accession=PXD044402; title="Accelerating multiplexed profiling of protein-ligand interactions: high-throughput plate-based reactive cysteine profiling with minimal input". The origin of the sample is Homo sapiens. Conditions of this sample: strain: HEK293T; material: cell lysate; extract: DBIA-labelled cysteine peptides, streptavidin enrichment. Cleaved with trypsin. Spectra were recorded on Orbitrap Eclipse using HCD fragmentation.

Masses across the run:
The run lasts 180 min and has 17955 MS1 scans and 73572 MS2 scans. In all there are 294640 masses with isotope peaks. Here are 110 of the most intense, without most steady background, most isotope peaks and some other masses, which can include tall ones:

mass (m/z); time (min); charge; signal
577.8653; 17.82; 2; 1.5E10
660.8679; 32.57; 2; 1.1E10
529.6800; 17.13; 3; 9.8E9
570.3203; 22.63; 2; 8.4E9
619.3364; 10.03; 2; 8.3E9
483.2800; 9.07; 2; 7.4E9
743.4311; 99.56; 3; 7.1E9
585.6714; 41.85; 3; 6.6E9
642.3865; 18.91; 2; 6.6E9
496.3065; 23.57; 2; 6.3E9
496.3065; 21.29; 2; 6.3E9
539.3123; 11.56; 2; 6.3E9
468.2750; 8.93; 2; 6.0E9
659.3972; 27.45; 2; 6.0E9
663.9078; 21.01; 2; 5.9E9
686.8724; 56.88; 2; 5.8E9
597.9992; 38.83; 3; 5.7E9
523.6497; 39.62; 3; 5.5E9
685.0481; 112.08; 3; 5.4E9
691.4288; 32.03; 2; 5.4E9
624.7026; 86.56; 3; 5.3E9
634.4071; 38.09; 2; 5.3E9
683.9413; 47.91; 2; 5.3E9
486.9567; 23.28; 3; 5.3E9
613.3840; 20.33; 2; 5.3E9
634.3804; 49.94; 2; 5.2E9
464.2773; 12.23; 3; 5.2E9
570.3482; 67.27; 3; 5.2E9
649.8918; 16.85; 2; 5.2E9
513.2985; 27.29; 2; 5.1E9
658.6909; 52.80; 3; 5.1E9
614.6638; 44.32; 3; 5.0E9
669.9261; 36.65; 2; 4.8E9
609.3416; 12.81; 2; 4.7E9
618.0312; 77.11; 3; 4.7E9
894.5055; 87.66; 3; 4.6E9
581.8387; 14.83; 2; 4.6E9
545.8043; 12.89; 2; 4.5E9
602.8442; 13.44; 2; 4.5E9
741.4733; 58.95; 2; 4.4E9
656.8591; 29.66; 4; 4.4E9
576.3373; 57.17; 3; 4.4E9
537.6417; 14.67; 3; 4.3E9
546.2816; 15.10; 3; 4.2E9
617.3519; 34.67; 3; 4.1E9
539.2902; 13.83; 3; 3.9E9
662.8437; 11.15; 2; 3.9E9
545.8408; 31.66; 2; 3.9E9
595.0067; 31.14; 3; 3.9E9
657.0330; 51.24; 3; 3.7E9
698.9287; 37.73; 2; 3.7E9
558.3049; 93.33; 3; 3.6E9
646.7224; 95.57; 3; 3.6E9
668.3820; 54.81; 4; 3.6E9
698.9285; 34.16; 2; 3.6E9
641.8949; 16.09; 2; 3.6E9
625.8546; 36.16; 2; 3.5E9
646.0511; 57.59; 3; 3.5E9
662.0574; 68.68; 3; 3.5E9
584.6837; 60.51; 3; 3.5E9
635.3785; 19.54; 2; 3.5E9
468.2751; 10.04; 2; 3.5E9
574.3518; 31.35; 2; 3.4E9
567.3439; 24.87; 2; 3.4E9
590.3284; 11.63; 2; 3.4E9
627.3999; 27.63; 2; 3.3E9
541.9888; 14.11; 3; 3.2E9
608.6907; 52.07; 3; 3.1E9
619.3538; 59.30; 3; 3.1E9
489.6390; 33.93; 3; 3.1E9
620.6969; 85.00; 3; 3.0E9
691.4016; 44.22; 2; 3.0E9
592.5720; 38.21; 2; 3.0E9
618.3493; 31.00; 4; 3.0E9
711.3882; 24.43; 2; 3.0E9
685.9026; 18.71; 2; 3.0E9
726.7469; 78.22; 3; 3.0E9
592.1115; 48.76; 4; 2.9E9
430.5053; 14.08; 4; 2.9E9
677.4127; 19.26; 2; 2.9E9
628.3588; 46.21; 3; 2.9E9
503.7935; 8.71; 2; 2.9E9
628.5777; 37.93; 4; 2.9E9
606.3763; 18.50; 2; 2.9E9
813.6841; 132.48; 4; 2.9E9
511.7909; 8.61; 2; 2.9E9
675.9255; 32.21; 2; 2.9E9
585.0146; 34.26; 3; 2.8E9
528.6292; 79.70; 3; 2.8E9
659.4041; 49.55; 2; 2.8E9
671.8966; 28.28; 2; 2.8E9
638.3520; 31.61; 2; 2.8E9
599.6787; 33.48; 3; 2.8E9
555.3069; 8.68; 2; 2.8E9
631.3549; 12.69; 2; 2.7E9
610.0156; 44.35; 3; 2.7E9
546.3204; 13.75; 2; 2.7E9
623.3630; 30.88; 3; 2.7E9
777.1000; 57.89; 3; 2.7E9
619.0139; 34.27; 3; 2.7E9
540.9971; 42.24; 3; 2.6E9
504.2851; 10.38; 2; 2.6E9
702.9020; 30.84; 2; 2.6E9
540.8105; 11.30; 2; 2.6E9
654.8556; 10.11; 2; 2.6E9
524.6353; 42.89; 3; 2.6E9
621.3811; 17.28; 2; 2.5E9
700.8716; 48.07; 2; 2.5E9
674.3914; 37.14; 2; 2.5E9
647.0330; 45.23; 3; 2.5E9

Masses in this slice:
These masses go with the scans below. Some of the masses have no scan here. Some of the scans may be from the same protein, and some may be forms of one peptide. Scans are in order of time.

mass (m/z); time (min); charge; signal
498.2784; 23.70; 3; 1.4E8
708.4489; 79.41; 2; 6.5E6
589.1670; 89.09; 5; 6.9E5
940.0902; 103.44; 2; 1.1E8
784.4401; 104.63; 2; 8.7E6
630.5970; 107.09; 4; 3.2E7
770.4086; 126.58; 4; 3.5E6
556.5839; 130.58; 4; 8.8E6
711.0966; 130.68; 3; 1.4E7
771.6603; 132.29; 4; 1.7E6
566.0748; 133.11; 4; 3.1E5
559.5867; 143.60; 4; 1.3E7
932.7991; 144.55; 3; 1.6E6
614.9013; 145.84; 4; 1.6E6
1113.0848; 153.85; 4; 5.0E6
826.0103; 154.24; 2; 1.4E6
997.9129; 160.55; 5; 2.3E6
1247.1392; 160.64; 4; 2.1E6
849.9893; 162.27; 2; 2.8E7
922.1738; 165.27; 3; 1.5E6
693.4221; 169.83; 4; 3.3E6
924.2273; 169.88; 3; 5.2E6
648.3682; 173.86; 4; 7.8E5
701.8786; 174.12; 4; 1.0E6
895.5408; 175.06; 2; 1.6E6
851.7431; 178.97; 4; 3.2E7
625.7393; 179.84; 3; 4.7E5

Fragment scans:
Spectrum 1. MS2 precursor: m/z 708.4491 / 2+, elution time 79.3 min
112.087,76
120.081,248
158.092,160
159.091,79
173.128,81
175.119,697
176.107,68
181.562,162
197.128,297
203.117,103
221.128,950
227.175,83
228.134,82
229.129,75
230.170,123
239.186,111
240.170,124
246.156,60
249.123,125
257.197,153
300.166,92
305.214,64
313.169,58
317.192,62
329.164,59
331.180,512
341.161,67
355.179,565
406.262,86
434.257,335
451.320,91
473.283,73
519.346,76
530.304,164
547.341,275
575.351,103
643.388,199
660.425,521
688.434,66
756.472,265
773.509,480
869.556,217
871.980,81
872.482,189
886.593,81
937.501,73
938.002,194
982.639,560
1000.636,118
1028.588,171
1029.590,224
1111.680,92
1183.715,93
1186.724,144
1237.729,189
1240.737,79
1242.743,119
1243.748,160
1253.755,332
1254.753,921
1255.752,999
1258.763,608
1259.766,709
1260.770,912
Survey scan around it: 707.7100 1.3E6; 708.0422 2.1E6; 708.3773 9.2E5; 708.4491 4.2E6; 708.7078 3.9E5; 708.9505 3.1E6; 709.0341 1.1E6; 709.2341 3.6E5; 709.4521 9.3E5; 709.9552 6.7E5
Assignment: [+304.2071]-ELLIIGGVAAR
Probability: 0.99
Interpreted peaks:
* 112.087 = imm. R-NH3
* 158.092 = y1-NH3
* 175.119 = y1
* 228.134 = int. IGG
* 229.129 = y2-NH3
* 246.156 = y2
* 300.166 = y3-NH3
* 305.214 = whole tag
* 317.192 = y3
* 406.262 = a1
* 434.257 = b1
* 473.283 = y5
* 519.346 = a2
* 530.304 = y6
* 547.341 = b2
* 643.388 = y7
* 660.425 = b3
* 756.472 = y8
* 773.509 = b4
* 869.556 = y9
* 886.593 = b5
* 982.639 = y10
* 1000.636 = b7

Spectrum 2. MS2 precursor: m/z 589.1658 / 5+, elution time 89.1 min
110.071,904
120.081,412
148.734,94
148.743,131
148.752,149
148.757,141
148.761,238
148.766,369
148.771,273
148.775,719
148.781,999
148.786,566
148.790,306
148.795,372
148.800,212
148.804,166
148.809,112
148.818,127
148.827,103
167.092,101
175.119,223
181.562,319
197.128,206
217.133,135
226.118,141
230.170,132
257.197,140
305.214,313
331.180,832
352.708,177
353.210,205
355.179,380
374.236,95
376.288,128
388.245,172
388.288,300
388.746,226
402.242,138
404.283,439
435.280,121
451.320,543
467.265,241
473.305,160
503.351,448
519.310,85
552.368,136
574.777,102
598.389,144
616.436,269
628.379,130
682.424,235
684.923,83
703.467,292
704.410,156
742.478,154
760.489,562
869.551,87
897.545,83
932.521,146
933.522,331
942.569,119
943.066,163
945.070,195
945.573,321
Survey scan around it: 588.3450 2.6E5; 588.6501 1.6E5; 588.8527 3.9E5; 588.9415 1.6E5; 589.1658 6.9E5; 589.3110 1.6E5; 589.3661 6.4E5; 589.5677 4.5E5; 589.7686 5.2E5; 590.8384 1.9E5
Assignment: [+304.2071]-VVLSGHPFK[+304.2071]IFTK[+304.2071]MAVVR
Probability: 0.99
Interpreted peaks:
* 110.071 = imm. H
* 120.081 = imm. F
* 175.119 = y1
* 305.214 = whole tag
* 376.288 = a1
* 404.283 = b1
* 503.351 = b2
* 616.436 = b3
* 628.379 = y8++
* 682.424 = y12+++
* 684.923 = y9++
* 703.467 = b4
* 742.478 = b5-H2O
* 760.489 = b5
* 869.551 = a6
* 897.545 = b6

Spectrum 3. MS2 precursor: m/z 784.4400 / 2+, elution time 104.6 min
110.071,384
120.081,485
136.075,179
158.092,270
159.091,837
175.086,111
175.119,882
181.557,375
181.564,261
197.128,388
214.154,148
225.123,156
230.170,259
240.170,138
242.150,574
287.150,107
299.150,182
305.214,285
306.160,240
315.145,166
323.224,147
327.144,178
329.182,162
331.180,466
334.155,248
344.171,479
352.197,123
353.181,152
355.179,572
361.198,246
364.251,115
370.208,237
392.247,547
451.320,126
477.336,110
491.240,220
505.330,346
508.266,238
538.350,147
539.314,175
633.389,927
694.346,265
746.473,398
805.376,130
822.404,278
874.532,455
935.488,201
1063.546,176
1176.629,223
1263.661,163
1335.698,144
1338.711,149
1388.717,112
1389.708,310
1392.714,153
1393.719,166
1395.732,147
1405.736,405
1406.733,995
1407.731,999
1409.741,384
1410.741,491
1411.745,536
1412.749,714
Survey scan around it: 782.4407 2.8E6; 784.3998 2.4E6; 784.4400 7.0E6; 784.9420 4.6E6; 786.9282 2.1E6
Assignment: [+304.2071]-SIQIQWFWR
Probability: 0.99
Interpreted peaks:
* 120.081 = imm. F
* 158.092 = y1-NH3
* 159.091 = imm. W
* 175.119 = y1
* 305.214 = whole tag
* 344.171 = y2-NH3
* 361.198 = y2
* 364.251 = a1
* 370.208 = int. QIQ
* 392.247 = b1
* 477.336 = a2
* 491.240 = y3-NH3
* 505.330 = b2
* 508.266 = y3
* 633.389 = b3
* 694.346 = y4
* 746.473 = b4
* 805.376 = y5-NH3
* 822.404 = y5
* 874.532 = b5
* 935.488 = y6
* 1063.546 = y7
* 1176.629 = y8

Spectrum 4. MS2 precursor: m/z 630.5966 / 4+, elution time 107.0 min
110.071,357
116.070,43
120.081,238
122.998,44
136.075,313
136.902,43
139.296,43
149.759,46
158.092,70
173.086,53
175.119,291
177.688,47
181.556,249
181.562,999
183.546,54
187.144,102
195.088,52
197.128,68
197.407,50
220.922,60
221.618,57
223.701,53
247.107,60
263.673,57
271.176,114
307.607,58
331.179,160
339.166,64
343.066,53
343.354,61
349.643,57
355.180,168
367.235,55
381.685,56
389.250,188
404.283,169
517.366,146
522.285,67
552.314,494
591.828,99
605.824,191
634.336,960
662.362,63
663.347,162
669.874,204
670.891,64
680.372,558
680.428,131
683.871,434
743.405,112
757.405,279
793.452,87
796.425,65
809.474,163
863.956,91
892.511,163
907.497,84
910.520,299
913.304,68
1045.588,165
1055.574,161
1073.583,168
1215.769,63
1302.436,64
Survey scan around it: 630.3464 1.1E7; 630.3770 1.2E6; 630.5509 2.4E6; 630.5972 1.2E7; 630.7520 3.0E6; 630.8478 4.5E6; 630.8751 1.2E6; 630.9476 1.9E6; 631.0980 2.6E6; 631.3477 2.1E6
Assignment: [+304.2071]-VLYETYHGVFVNIQYTLR
Probability: 0.99
Interpreted peaks:
* 110.071 = imm. H
* 120.081 = imm. F
* 136.075 = imm. Y
* 158.092 = y1-NH3
* 175.119 = y1
* 195.088 = int. HG
* 271.176 = y2-NH3
* 389.250 = y3
* 404.283 = b1
* 517.366 = b2
* 552.314 = y4
* 605.824 = b7++
* 634.336 = b8++
* 662.362 = y5-H2O
* 663.347 = y5-NH3
* 680.372 = y5
* 680.428 = b3
* 683.871 = b9++
* 757.405 = b10++
* 793.452 = y6
* 796.425 = y13-H2O++
* 809.474 = b4
* 863.956 = b12++
* 892.511 = b5-H2O
* 907.497 = y7
* 910.520 = b5
* 1045.588 = a6
* 1055.574 = b6-H2O
* 1073.583 = b6

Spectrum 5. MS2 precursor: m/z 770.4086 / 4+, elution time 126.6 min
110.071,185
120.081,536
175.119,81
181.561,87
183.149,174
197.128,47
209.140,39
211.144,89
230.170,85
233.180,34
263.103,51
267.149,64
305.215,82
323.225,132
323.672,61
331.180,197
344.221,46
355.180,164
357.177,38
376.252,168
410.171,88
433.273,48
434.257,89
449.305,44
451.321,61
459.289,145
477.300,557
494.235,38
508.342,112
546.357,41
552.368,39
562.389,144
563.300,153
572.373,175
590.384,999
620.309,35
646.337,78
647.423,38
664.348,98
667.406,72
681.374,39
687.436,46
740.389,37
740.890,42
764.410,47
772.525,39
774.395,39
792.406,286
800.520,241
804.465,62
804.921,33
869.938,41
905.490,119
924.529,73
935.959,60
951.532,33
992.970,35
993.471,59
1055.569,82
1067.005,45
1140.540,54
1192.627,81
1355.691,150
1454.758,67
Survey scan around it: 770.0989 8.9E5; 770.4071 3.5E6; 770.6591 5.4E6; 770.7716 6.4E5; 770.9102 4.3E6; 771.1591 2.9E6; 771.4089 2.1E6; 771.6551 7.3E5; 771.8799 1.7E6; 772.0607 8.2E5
Assignment: [+304.2071]-EETQLLLENLHVYHMNYFLVLR
Probability: 0.90
Interpreted peaks:
* 110.071 = imm. H
* 120.081 = imm. F
* 175.119 = y1
* 305.215 = whole tag
* 357.177 = int. LEN
* 434.257 = b1
* 494.235 = int. ENLH
* 563.300 = b2
* 646.337 = b3-H2O
* 647.423 = y5
* 664.348 = b3
* 764.410 = a4
* 774.395 = b4-H2O
* 792.406 = b4
* 905.490 = b5
* 924.529 = y7
* 1055.569 = y8
* 1192.627 = y9
* 1355.691 = y10
* 1454.758 = y11

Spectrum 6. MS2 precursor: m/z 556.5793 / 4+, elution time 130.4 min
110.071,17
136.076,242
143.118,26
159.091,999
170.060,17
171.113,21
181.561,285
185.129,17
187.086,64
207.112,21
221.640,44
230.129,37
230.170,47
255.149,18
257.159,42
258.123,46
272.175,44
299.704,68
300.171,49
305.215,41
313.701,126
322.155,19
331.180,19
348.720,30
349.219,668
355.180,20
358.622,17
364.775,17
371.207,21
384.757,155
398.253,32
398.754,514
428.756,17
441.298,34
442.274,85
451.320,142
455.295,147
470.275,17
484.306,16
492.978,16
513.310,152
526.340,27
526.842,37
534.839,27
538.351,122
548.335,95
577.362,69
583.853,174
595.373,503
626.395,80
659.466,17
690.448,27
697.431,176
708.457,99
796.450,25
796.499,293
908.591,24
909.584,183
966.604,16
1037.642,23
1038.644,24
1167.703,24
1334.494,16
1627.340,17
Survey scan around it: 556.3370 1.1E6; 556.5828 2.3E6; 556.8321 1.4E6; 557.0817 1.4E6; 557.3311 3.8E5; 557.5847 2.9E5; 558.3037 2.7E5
Assignment: [+304.2071]-HAIAVIWAYWLGSK[+304.2071]
Probability: 0.99
Interpreted peaks:
* 110.071 = imm. H
* 136.076 = imm. Y
* 143.118 = int. AV-CO
* 159.091 = imm. W
* 171.113 = int. AV
* 185.129 = int. AI
* 221.640 = b1++
* 230.129 = int. WA-CO
* 257.159 = b2++
* 258.123 = int. WA
* 272.175 = int. IW-CO
* 300.171 = int. IW
* 305.215 = whole tag
* 313.701 = b3++
* 349.219 = b4++
* 371.207 = int. IWA
* 398.754 = b5++
* 442.274 = b1
* 451.320 = y1
* 455.295 = b6++
* 470.275 = int. AVIW
* 513.310 = b2
* 538.351 = y2
* 548.335 = b7++
* 577.362 = y3-H2O
* 583.853 = b8++
* 595.373 = y3
* 626.395 = b3
* 690.448 = y4-H2O
* 697.431 = b4
* 708.457 = y4
* 796.499 = b5
* 909.584 = b6

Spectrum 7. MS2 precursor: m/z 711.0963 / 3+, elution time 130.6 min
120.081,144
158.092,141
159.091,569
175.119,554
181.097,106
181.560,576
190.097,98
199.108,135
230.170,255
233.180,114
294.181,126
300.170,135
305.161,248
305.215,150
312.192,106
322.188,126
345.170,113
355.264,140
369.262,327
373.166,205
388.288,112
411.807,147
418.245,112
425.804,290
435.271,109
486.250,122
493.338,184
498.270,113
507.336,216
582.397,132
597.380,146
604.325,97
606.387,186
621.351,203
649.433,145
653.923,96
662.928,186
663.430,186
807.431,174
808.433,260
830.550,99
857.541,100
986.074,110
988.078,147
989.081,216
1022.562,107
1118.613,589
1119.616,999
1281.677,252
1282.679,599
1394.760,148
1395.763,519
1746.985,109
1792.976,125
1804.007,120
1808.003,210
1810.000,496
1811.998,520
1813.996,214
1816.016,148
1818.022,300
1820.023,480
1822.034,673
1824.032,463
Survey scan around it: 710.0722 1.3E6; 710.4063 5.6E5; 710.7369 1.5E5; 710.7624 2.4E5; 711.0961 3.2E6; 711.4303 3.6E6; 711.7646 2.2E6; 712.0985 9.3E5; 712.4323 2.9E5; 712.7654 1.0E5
Assignment: [+304.2071]-K[+304.2071]IYPTIWWLFR
Probability: 0.99
Interpreted peaks:
* 120.081 = imm. F
* 158.092 = y1-NH3
* 159.091 = imm. W
* 175.119 = y1
* 294.181 = int. PTI-H2O
* 305.161 = y2-NH3
* 305.215 = whole tag
* 312.192 = int. PTI
* 322.188 = y2
* 369.262 = b1++
* 418.245 = y3-NH3
* 425.804 = b2++
* 435.271 = y3
* 486.250 = int. IWW
* 498.270 = int. PTIW
* 507.336 = b3++
* 597.380 = b5-H2O++
* 604.325 = y4-NH3
* 606.387 = b5++
* 621.351 = y4
* 653.923 = b6-H2O++
* 662.928 = b6++
* 663.430 = b6++ M+1
* 807.431 = y5
* 1118.613 = y8
* 1281.677 = y9
* 1394.760 = y10

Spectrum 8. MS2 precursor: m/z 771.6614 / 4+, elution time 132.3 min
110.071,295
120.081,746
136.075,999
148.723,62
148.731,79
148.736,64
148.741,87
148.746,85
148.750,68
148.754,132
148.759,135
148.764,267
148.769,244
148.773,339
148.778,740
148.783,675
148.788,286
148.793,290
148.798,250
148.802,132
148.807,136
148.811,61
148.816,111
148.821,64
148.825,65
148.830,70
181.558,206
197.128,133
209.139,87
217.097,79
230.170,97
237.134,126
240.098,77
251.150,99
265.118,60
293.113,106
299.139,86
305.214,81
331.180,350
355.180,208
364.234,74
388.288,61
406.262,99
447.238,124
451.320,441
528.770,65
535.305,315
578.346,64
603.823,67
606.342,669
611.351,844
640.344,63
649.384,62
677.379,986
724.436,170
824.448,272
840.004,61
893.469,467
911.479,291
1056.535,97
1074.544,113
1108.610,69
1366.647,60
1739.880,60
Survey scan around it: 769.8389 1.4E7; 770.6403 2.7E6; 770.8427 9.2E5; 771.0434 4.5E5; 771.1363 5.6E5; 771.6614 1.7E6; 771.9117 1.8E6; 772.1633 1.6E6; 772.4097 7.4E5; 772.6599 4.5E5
Assignment: [+304.2071]-TEAAFSYYEFLLHVQQQIC[+57.0215]K[+304.2071]
Probability: 0.99
Interpreted peaks:
* 110.071 = imm. H
* 120.081 = imm. F
* 136.075 = imm. Y
* 209.139 = int. HV-CO
* 237.134 = int. HV
* 251.150 = int. LH
* 265.118 = int. YE-CO
* 293.113 = int. YE
* 305.214 = whole tag
* 364.234 = int. LLH
* 406.262 = b1
* 451.320 = y1
* 535.305 = b2
* 578.346 = a3
* 606.342 = b3
* 611.351 = y2
* 649.384 = a4
* 677.379 = b4
* 724.436 = y3
* 824.448 = b5
* 911.479 = b6
* 1056.535 = b7-H2O
* 1074.544 = b7
* 1108.610 = y6
* 1366.647 = b9
* 1739.880 = b12

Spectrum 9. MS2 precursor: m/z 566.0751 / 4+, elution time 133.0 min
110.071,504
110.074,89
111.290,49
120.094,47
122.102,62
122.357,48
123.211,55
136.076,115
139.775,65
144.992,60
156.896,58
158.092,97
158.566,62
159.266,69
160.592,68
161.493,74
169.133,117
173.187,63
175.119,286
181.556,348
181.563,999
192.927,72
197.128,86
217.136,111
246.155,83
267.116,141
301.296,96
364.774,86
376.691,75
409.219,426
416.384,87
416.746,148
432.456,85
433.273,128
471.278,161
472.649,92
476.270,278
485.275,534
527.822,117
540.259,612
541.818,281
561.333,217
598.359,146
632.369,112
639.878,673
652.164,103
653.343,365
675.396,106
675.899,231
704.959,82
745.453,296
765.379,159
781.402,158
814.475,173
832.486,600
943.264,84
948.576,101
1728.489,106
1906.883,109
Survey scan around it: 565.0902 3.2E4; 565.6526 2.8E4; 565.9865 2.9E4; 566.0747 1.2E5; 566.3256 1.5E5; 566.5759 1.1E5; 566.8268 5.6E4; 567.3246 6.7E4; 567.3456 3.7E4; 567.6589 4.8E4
Assignment: [+304.2071]-QQALSHILTALQIMYAR
Probability: 0.99
Interpreted peaks:
* 110.071 = imm. H
* 136.076 = imm. Y
* 158.092 = y1-NH3
* 175.119 = y1
* 246.155 = y2
* 409.219 = y3
* 433.273 = b1
* 476.270 = b6-H2O++
* 485.275 = b6++
* 540.259 = y4
* 541.818 = b7++
* 561.333 = b2
* 598.359 = b8++
* 632.369 = b3
* 639.878 = b9-H2O++
* 653.343 = y5
* 675.396 = b10-H2O++
* 745.453 = b4
* 781.402 = y6
* 814.475 = b5-H2O
* 832.486 = b5

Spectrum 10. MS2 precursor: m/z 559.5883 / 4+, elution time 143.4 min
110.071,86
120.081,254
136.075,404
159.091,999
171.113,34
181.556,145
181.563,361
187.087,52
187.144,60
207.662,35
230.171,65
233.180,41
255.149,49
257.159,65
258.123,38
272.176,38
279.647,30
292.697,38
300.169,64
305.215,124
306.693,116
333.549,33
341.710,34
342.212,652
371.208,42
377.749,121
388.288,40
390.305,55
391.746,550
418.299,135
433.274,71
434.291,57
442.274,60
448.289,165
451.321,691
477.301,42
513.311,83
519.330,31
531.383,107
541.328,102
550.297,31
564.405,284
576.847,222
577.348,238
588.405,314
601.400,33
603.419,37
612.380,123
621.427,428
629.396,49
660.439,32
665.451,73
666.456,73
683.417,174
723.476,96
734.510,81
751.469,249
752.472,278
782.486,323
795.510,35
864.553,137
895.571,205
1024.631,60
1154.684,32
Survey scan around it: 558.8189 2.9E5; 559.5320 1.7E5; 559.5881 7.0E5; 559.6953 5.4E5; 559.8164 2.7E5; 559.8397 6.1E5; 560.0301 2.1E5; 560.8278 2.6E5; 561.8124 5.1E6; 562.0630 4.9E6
Assignment: [+304.2071]-HAVAVIWAYWLGLK[+304.2071]
Probability: 0.99
Interpreted peaks:
* 110.071 = imm. H
* 136.075 = imm. Y
* 159.091 = imm. W
* 171.113 = int. AV
* 257.159 = b2++
* 258.123 = int. WA
* 272.176 = int. IW-CO
* 300.169 = int. IW
* 305.215 = whole tag
* 306.693 = b3++
* 342.212 = b4++
* 371.208 = int. IWA
* 391.746 = b5++
* 434.291 = y1-NH3
* 442.274 = b1
* 448.289 = b6++
* 451.321 = y1
* 513.311 = b2
* 541.328 = b7++
* 564.405 = y2
* 576.847 = b8++
* 577.348 = b8++ M+1
* 603.419 = y3-H2O
* 612.380 = b3
* 621.427 = y3
* 683.417 = b4
* 734.510 = y4
* 782.486 = b5
* 895.571 = b6
* 1154.684 = y7

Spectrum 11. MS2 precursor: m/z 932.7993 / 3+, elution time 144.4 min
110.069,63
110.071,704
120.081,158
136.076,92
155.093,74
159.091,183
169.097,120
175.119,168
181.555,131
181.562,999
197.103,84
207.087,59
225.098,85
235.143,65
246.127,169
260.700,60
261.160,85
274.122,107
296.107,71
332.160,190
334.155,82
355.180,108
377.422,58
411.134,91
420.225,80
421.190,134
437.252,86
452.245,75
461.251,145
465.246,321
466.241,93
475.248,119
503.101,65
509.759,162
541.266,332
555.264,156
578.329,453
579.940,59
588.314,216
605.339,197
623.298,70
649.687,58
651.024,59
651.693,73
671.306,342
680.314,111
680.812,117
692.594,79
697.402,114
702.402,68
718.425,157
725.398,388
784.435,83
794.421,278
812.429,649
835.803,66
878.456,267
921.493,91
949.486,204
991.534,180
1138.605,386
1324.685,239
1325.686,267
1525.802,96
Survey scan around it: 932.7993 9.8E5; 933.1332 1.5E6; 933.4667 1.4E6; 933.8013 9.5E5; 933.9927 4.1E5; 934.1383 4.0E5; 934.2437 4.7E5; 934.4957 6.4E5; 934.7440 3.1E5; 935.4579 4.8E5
Assignment: [+304.2071]-C[+57.0215]LFSHC[+57.0215]YSLWFIC[+57.0215]LPAYVR
Probability: 0.99
Interpreted peaks:
* 110.071 = imm. H
* 120.081 = imm. F
* 136.076 = imm. Y
* 159.091 = imm. W
* 169.097 = int. PA
* 175.119 = y1
* 197.103 = int. SH-CO
* 207.087 = int. SH-H2O
* 225.098 = int. SH
* 246.127 = int. IC[+57.0215]-CO
* 261.160 = int. LF
* 274.122 = int. IC[+57.0215]
* 332.160 = int. PAY
* 334.155 = int. WF
* 411.134 = int. C[+57.0215]YS
* 420.225 = y3-NH3
* 421.190 = int. FIC[+57.0215]
* 437.252 = y3
* 465.246 = b1
* 466.241 = b5-H2O++
* 475.248 = b5++
* 555.264 = b6++
* 578.329 = b2
* 588.314 = y5-NH3
* 605.339 = y5
* 671.306 = b8-H2O++
* 680.314 = b8++
* 680.812 = b8++ M+1
* 697.402 = a3
* 718.425 = y6
* 725.398 = b3
* 784.435 = a4
* 794.421 = b4-H2O
* 812.429 = b4
* 878.456 = y7
* 921.493 = a5
* 949.486 = b5
* 991.534 = y8
* 1138.605 = y9
* 1324.685 = y10
* 1325.686 = y10 M+1

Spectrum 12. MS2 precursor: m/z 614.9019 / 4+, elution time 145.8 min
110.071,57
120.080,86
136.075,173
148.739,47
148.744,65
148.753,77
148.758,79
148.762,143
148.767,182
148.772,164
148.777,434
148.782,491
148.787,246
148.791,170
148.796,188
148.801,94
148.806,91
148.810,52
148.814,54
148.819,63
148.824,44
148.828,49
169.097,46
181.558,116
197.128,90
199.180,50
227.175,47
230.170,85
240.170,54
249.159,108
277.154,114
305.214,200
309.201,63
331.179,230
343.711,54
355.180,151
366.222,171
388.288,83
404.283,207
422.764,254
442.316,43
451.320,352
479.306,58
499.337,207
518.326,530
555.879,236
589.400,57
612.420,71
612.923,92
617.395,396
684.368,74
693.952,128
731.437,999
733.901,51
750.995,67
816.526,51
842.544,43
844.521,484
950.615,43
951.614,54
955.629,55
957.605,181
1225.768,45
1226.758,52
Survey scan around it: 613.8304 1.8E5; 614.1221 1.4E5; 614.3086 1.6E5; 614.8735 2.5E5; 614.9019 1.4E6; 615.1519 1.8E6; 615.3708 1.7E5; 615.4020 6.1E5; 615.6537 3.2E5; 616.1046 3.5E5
Assignment: [+304.2071]-VNVNLLIYLLNK[+304.2071]K[+304.2071]
Probability: 0.99
Interpreted peaks:
* 136.075 = imm. Y
* 199.180 = int. LL-CO
* 227.175 = int. LL
* 249.159 = int. IY-CO
* 277.154 = int. IY
* 305.214 = whole tag
* 404.283 = b1
* 442.316 = y2++
* 451.320 = y1
* 499.337 = y3++
* 518.326 = b2
* 555.879 = y4++
* 589.400 = a3
* 612.420 = y5++
* 612.923 = y5++ M+1
* 617.395 = b3
* 693.952 = y6++
* 731.437 = b4
* 816.526 = a5
* 844.521 = b5
* 957.605 = b6

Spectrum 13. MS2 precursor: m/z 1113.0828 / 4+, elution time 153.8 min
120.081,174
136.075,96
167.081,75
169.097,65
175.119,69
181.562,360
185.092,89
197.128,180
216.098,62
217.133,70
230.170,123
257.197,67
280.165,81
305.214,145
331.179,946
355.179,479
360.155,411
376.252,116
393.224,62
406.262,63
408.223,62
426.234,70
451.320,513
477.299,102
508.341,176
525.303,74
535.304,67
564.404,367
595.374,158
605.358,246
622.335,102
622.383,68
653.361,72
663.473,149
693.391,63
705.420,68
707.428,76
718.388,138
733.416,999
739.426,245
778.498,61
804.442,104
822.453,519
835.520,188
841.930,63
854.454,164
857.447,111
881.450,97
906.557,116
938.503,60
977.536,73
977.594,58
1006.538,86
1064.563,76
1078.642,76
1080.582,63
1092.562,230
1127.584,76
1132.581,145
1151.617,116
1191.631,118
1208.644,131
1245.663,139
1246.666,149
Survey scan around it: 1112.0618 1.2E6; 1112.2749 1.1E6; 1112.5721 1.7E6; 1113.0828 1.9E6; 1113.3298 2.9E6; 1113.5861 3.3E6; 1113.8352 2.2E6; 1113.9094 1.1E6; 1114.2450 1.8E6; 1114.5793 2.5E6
Assignment: [+304.2071]-ATQQPFDVSAFNASYSDSGLFGIYTISQATAAGDVIK[+304.2071]
Probability: 0.90
Interpreted peaks:
* 120.081 = imm. F
* 136.075 = imm. Y
* 305.214 = whole tag
* 360.155 = int. PFD
* 376.252 = b1
* 451.320 = y1
* 477.299 = b2
* 564.404 = y2
* 605.358 = b3
* 663.473 = y3
* 705.420 = a4
* 733.416 = b4
* 739.426 = y12++
* 778.498 = y4
* 835.520 = y5
* 906.557 = y6
* 977.536 = b6
* 977.594 = y7
* 1064.563 = a7
* 1078.642 = y8
* 1092.562 = b7
* 1191.631 = b8

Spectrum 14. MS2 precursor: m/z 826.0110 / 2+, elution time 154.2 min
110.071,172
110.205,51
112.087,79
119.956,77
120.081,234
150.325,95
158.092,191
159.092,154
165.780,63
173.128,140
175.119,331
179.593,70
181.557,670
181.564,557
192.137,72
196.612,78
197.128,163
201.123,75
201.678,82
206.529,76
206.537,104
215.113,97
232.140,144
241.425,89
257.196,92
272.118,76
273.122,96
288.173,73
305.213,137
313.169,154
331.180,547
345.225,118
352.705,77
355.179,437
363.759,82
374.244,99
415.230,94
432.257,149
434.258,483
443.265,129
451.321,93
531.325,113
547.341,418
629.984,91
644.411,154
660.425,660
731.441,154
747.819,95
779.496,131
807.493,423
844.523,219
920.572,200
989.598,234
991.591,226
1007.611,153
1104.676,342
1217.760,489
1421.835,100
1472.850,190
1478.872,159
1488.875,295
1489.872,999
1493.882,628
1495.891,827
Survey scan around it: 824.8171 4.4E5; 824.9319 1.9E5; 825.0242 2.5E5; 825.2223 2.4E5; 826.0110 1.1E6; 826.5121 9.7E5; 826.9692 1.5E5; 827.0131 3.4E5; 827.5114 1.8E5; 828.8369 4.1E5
Assignment: [+304.2071]-EILFLSLVSLGR
Probability: 0.99
Interpreted peaks:
* 112.087 = imm. R-NH3
* 120.081 = imm. F
* 158.092 = y1-NH3
* 175.119 = y1
* 215.113 = y2-NH3
* 232.140 = y2
* 305.213 = whole tag
* 345.225 = y3
* 374.244 = int. ILF
* 415.230 = y4-NH3
* 432.257 = y4
* 434.258 = b1
* 531.325 = y5
* 547.341 = b2
* 644.411 = y6
* 660.425 = b3
* 731.441 = y7
* 779.496 = a4
* 807.493 = b4
* 844.523 = y8
* 920.572 = b5
* 989.598 = b6-H2O
* 991.591 = y9
* 1007.611 = b6
* 1104.676 = y10
* 1217.760 = y11

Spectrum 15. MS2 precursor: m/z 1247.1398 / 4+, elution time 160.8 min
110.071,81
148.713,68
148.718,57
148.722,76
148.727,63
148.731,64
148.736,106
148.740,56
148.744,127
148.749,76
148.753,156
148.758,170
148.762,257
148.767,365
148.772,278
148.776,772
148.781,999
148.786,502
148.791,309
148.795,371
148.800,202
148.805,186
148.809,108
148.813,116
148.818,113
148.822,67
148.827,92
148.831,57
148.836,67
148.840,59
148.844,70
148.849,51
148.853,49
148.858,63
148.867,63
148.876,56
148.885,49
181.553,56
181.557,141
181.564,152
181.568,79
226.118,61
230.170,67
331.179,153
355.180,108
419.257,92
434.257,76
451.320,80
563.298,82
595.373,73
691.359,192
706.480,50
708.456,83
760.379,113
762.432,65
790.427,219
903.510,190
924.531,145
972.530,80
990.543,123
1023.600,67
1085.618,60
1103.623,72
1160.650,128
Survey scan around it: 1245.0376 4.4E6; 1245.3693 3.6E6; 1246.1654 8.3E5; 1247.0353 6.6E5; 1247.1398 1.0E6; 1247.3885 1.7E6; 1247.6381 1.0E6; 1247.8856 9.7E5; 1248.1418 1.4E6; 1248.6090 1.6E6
Assignment: [+304.2071]-EEQVISLGPQVAEGENVFGVC[+57.0215]HIFASFNDTFVHVTDLSGK[+304.2071]
Probability: 0.90
Interpreted peaks:
* 110.071 = imm. H
* 434.257 = b1
* 451.320 = y1
* 563.298 = b2
* 595.373 = y3
* 691.359 = b3
* 708.456 = y4
* 762.432 = a4
* 790.427 = b4
* 903.510 = b5
* 924.531 = y6
* 972.530 = b6-H2O
* 990.543 = b6
* 1023.600 = y7
* 1085.618 = b7-H2O
* 1103.623 = b7
* 1160.650 = b8

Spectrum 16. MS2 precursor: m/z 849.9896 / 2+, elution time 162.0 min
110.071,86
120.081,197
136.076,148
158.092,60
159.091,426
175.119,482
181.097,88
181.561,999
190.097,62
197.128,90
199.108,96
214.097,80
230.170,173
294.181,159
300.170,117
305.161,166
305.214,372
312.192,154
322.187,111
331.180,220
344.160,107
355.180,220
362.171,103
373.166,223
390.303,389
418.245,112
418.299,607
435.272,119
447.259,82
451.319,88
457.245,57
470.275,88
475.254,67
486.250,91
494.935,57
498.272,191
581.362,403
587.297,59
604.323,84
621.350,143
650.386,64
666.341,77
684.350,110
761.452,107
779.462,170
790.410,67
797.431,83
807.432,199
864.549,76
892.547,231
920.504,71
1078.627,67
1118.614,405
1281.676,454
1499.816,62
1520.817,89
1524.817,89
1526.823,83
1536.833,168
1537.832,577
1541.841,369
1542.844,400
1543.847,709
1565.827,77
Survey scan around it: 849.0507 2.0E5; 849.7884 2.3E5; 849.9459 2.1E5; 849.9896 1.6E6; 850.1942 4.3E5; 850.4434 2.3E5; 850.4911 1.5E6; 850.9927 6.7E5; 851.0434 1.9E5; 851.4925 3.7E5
Against scan 7, the neutral mass is about 432.30 Da lighter. Shared peaks include that scan's y1, y2, y3, y4, y5, y8 and y9.
Assignment: [+304.2071]-IYPTIWWLFR
Probability: 0.99
Interpreted peaks:
* 120.081 = imm. F
* 136.076 = imm. Y
* 158.092 = y1-NH3
* 159.091 = imm. W
* 175.119 = y1
* 181.097 = int. PT-H2O
* 199.108 = int. PT
* 294.181 = int. PTI-H2O
* 300.170 = int. IW
* 305.161 = y2-NH3
* 305.214 = whole tag
* 312.192 = int. PTI
* 322.187 = y2
* 344.160 = int. YPT-H2O
* 362.171 = int. YPT
* 373.166 = int. WW
* 390.303 = a1
* 418.245 = y3-NH3
* 418.299 = b1
* 435.272 = y3
* 475.254 = int. YPTI
* 486.250 = int. IWW
* 498.272 = int. PTIW
* 581.362 = b2
* 587.297 = int. TIWW
* 604.323 = y4-NH3
* 621.350 = y4
* 684.350 = int. PTIWW
* 761.452 = b4-H2O
* 779.462 = b4
* 790.410 = y5-NH3
* 797.431 = int. PTIWWL
* 807.432 = y5
* 864.549 = a5
* 892.547 = b5
* 1078.627 = b6
* 1118.614 = y8
* 1281.676 = y9

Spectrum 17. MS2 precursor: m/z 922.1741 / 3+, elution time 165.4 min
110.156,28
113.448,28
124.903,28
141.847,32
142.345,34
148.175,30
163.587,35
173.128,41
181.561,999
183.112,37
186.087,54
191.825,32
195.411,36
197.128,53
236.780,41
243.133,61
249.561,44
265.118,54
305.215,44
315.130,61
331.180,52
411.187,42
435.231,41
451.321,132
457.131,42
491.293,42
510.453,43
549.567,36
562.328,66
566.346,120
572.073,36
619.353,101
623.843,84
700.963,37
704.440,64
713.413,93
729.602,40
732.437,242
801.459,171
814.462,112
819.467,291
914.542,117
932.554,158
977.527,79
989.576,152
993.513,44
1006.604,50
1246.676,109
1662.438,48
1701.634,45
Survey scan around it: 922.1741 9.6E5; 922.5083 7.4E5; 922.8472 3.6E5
Assignment: [+304.2071]-WAGLSIGQEIEVSLYTFDK[+304.2071]
Probability: 0.99
Interpreted peaks:
* 186.087 = int. GQ
* 243.133 = int. EI
* 265.118 = int. YT
* 305.215 = whole tag
* 315.130 = int. GQE
* 451.321 = y1
* 491.293 = b1
* 562.328 = b2
* 566.346 = y2
* 619.353 = b3
* 704.440 = a4
* 713.413 = y3
* 732.437 = b4
* 801.459 = b5-H2O
* 814.462 = y4
* 819.467 = b5
* 914.542 = b6-H2O
* 932.554 = b6
* 977.527 = y5
* 989.576 = b7
* 1246.676 = b9

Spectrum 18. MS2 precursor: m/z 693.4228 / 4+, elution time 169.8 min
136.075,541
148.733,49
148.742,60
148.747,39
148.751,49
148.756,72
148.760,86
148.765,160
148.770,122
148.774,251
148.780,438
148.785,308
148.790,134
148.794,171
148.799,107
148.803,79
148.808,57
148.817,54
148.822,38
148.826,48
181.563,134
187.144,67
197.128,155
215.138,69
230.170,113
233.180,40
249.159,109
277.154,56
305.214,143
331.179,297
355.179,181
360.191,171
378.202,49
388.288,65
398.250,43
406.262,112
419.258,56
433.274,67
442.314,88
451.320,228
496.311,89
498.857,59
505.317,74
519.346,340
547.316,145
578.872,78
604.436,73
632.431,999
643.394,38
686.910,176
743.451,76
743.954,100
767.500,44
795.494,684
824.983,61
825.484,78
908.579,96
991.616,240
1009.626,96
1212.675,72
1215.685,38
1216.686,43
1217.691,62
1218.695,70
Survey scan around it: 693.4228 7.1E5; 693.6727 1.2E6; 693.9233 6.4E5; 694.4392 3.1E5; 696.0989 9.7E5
Assignment: [+304.2071]-TLIYITLYISEC[+57.0215]LK[+304.2071]K[+304.2071]
Probability: 0.99
Interpreted peaks:
* 136.075 = imm. Y
* 187.144 = int. IT-CO
* 197.128 = int. IT-H2O
* 215.138 = int. IT
* 249.159 = int. IY-CO
* 277.154 = int. IY
* 305.214 = whole tag
* 360.191 = int. YIT-H2O
* 378.202 = int. YIT
* 406.262 = b1
* 442.314 = y2++
* 451.320 = y1
* 498.857 = y3++
* 519.346 = b2
* 578.872 = y4++
* 604.436 = a3
* 632.431 = b3
* 643.394 = y5++
* 686.910 = y6++
* 743.451 = y7++
* 743.954 = y7++ M+1
* 767.500 = a4
* 795.494 = b4
* 824.983 = y8++
* 825.484 = y8++ M+1
* 908.579 = b5
* 991.616 = b6-H2O
* 1009.626 = b6

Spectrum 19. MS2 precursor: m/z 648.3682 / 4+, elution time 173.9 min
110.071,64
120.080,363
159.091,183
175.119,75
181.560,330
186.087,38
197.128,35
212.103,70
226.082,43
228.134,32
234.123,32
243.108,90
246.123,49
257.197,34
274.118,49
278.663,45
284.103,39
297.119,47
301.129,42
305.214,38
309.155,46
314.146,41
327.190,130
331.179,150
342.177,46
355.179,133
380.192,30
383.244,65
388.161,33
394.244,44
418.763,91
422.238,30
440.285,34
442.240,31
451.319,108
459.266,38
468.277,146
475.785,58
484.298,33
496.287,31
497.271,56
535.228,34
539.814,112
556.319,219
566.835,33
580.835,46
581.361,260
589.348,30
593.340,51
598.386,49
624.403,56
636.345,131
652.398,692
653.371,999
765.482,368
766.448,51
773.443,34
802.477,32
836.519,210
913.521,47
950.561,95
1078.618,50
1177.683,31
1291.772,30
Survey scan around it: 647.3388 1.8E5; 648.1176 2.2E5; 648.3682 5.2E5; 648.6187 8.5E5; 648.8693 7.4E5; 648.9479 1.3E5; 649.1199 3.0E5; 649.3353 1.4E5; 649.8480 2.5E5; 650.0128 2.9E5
Assignment: [+304.2071]-YLALANQVLSWNFLPPNLGR
Probability: 0.99
Interpreted peaks:
* 120.080 = imm. F
* 159.091 = imm. W
* 175.119 = y1
* 186.087 = int. AN
* 212.103 = int. PN
* 228.134 = int. QV
* 243.108 = int. NQ
* 246.123 = int. SW-CO
* 274.118 = int. SW
* 278.663 = y5++
* 301.129 = int. WN
* 305.214 = whole tag
* 309.155 = int. PPN
* 314.146 = int. ANQ
* 327.190 = y6++
* 342.177 = int. NQV
* 388.161 = int. SWN
* 422.238 = int. LPPN
* 440.285 = a1
* 442.240 = y4-NH3
* 459.266 = y4
* 468.277 = b1
* 535.228 = int. SWNF
* 556.319 = y5
* 581.361 = b2
* 624.403 = a3
* 636.345 = y6-NH3
* 652.398 = b3
* 653.371 = y6
* 765.482 = b4
* 766.448 = y7
* 836.519 = b5
* 913.521 = y8
* 950.561 = b6
* 1078.618 = b7
* 1177.683 = b8

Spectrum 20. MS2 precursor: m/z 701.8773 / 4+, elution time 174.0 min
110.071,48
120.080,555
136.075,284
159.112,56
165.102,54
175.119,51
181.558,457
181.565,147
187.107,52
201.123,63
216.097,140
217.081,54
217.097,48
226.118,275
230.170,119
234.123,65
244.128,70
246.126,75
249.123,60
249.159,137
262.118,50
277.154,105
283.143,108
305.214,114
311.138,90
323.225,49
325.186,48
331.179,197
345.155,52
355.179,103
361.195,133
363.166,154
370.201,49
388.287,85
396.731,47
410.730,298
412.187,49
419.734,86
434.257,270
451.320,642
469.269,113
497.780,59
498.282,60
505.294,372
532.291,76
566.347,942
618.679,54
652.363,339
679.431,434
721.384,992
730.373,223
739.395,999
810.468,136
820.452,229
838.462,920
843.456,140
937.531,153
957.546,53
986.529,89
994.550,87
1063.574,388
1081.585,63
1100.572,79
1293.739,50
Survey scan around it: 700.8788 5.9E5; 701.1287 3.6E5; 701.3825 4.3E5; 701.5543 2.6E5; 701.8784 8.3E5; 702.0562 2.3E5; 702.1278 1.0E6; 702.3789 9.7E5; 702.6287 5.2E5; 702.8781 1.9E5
Assignment: [+304.2071]-EAFSVVGSVLYFTNFC[+57.0215]LDK[+304.2071]
Probability: 0.99
Interpreted peaks:
* 120.080 = imm. F
* 136.075 = imm. Y
* 159.112 = int. SV-CO
* 187.107 = int. SV
* 216.097 = int. TN
* 226.118 = int. VGS-H2O
* 234.123 = int. NF-CO
* 244.128 = int. VGS
* 249.123 = int. FT
* 249.159 = int. LY-CO
* 262.118 = int. NF
* 277.154 = int. LY
* 283.143 = int. YF-CO
* 305.214 = whole tag
* 311.138 = int. YF
* 345.155 = int. FTN-H2O
* 363.166 = int. FTN
* 412.187 = int. YFT
* 434.257 = b1
* 451.320 = y1
* 505.294 = b2
* 566.347 = y2
* 652.363 = b3
* 679.431 = y3
* 721.384 = b4-H2O
* 739.395 = b4
* 810.468 = a5
* 820.452 = b5-H2O
* 838.462 = b5
* 937.531 = b6
* 986.529 = y5
* 994.550 = b7
* 1063.574 = b8-H2O
* 1081.585 = b8
* 1100.572 = y6
* 1293.739 = b10

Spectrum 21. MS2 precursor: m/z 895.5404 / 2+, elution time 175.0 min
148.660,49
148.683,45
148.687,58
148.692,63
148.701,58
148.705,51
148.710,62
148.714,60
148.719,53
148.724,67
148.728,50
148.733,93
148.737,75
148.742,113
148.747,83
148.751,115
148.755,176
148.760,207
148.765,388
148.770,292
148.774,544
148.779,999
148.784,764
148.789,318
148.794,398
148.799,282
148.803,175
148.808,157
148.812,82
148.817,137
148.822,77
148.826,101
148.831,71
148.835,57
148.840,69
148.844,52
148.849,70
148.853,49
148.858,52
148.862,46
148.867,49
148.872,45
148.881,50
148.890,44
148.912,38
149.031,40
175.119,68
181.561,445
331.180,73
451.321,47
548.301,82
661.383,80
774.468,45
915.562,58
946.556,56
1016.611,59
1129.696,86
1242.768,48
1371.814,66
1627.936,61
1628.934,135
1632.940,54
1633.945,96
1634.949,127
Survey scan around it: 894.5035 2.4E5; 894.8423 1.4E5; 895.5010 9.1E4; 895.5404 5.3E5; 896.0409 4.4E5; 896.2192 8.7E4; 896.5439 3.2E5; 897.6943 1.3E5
Assignment: [+304.2071]-NEILTAILASLTAR
Probability: 0.90
Interpreted peaks:
* 175.119 = y1
* 548.301 = b2
* 661.383 = b3
* 774.468 = b4
* 915.562 = y9
* 946.556 = b6
* 1016.611 = y10
* 1129.696 = y11
* 1242.768 = y12
* 1371.814 = y13

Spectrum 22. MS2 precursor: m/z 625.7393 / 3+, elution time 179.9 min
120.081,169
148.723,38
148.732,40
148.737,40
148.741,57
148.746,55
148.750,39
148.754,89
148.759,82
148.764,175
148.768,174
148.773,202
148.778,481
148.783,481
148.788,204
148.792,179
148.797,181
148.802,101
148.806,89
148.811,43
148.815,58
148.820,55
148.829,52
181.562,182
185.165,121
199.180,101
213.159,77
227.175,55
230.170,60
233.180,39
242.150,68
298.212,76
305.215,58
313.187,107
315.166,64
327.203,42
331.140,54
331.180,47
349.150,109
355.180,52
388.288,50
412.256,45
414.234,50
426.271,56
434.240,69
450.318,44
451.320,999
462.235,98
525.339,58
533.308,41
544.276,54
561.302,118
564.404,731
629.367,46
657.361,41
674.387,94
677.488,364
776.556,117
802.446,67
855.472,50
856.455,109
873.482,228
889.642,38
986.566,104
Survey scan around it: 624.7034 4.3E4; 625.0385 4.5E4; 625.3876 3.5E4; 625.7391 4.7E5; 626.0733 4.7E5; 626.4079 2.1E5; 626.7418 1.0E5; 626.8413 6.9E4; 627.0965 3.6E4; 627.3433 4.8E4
Assignment: FSNLVLQALLVLLK[+304.2071]
Probability: 0.99
Interpreted peaks:
* 120.081 = imm. F
* 185.165 = int. LV-CO
* 199.180 = int. LL-CO
* 213.159 = int. LV
* 227.175 = int. LL
* 242.150 = int. LQ
* 298.212 = int. ALL
* 305.215 = whole tag
* 313.187 = int. LQA
* 315.166 = int. SNL
* 327.203 = int. NLV
* 331.140 = b3-H2O
* 349.150 = b3
* 412.256 = int. VLQA
* 414.234 = int. SNLV
* 426.271 = int. LQAL
* 434.240 = a4
* 451.320 = y1
* 462.235 = b4
* 533.308 = a5
* 544.276 = b5-NH3
* 561.302 = b5
* 564.404 = y2
* 657.361 = b6-NH3
* 674.387 = b6
* 677.488 = y3
* 776.556 = y4
* 802.446 = b7
* 855.472 = b8-H2O
* 856.455 = b8-NH3
* 873.482 = b8
* 889.642 = y5
* 986.566 = b9

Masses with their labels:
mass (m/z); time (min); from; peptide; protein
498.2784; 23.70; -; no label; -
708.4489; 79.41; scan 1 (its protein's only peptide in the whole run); [+304.2071]-ELLIIGGVAAR; DDX1 (rests on one peptide)
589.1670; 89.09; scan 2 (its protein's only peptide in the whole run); [+304.2071]-VVLSGHPFK[+304.2071]IFTK[+304.2071]MAVVR; TSR1 (rests on one peptide)
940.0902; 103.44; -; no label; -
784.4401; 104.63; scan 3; [+304.2071]-SIQIQWFWR; HUWE1
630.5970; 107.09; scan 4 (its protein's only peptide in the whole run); [+304.2071]-VLYETYHGVFVNIQYTLR; VPS26C (rests on one peptide)
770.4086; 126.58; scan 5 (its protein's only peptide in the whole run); [+304.2071]-EETQLLLENLHVYHMNYFLVLR; ORC3 (rests on one peptide)
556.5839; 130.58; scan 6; [+304.2071]-HAIAVIWAYWLGSK[+304.2071]; MYO1B
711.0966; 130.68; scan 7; [+304.2071]-K[+304.2071]IYPTIWWLFR; G6PD
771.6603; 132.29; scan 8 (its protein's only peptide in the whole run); [+304.2071]-TEAAFSYYEFLLHVQQQIC[+57.0215]K[+304.2071]; SEC24B (rests on one peptide)
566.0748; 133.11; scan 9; [+304.2071]-QQALSHILTALQIMYAR; HERC2
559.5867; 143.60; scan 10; [+304.2071]-HAVAVIWAYWLGLK[+304.2071]; MYO1B
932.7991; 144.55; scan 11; [+304.2071]-C[+57.0215]LFSHC[+57.0215]YSLWFIC[+57.0215]LPAYVR; DENND4C
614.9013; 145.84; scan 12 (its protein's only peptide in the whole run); [+304.2071]-VNVNLLIYLLNK[+304.2071]K[+304.2071]; IQGAP2 (rests on one peptide)
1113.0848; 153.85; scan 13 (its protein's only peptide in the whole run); [+304.2071]-ATQQPFDVSAFNASYSDSGLFGIYTISQATAAGDVIK[+304.2071]; UQCRC2 (rests on one peptide)
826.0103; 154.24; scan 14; [+304.2071]-EILFLSLVSLGR; DENND4C
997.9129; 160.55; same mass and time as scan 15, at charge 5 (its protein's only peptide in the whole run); [+304.2071]-EEQVISLGPQVAEGENVFGVC[+57.0215]HIFASFNDTFVHVTDLSGK[+304.2071]; RPS14 (rests on one peptide)
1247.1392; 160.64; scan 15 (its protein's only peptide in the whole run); [+304.2071]-EEQVISLGPQVAEGENVFGVC[+57.0215]HIFASFNDTFVHVTDLSGK[+304.2071]; RPS14 (rests on one peptide)
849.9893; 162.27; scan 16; [+304.2071]-IYPTIWWLFR; G6PD
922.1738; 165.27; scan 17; [+304.2071]-WAGLSIGQEIEVSLYTFDK[+304.2071]; NSF
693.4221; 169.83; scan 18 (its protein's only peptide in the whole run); [+304.2071]-TLIYITLYISEC[+57.0215]LK[+304.2071]K[+304.2071]; ARPC3 (rests on one peptide)
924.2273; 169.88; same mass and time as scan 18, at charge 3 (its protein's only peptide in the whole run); [+304.2071]-TLIYITLYISEC[+57.0215]LK[+304.2071]K[+304.2071]; ARPC3 (rests on one peptide)
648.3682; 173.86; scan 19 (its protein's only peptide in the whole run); [+304.2071]-YLALANQVLSWNFLPPNLGR; XPO4 (rests on one peptide)
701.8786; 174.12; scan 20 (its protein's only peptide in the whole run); [+304.2071]-EAFSVVGSVLYFTNFC[+57.0215]LDK[+304.2071]; ZCCHC8 (rests on one peptide)
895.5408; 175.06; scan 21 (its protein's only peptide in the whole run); [+304.2071]-NEILTAILASLTAR; FTO (rests on one peptide)
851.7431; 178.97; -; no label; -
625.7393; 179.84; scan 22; FSNLVLQALLVLLK[+304.2071]; NSF

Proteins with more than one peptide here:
- Scans 6 and 10: 2 peptides of Unconventional myosin-Ib (MYO1B, O43795). These scans cover residues 810-823 and 839-852 of its 1136 residues.
- Scans 7 and 16: 2 peptides of Glucose-6-phosphate 1-dehydrogenase (G6PD, P11413). These scans cover residues 47-57 of its 515 residues.
- Scans 11 and 14: 2 peptides of DENN domain-containing protein 4C (DENND4C, Q5VZ89). These scans cover residues 773-791 and 1848-1859 of its 1909 residues.
- Scans 17 and 22: 2 peptides of Vesicle-fusing ATPase (NSF, P46459). These scans cover residues 69-87 and 618-631 of its 744 residues.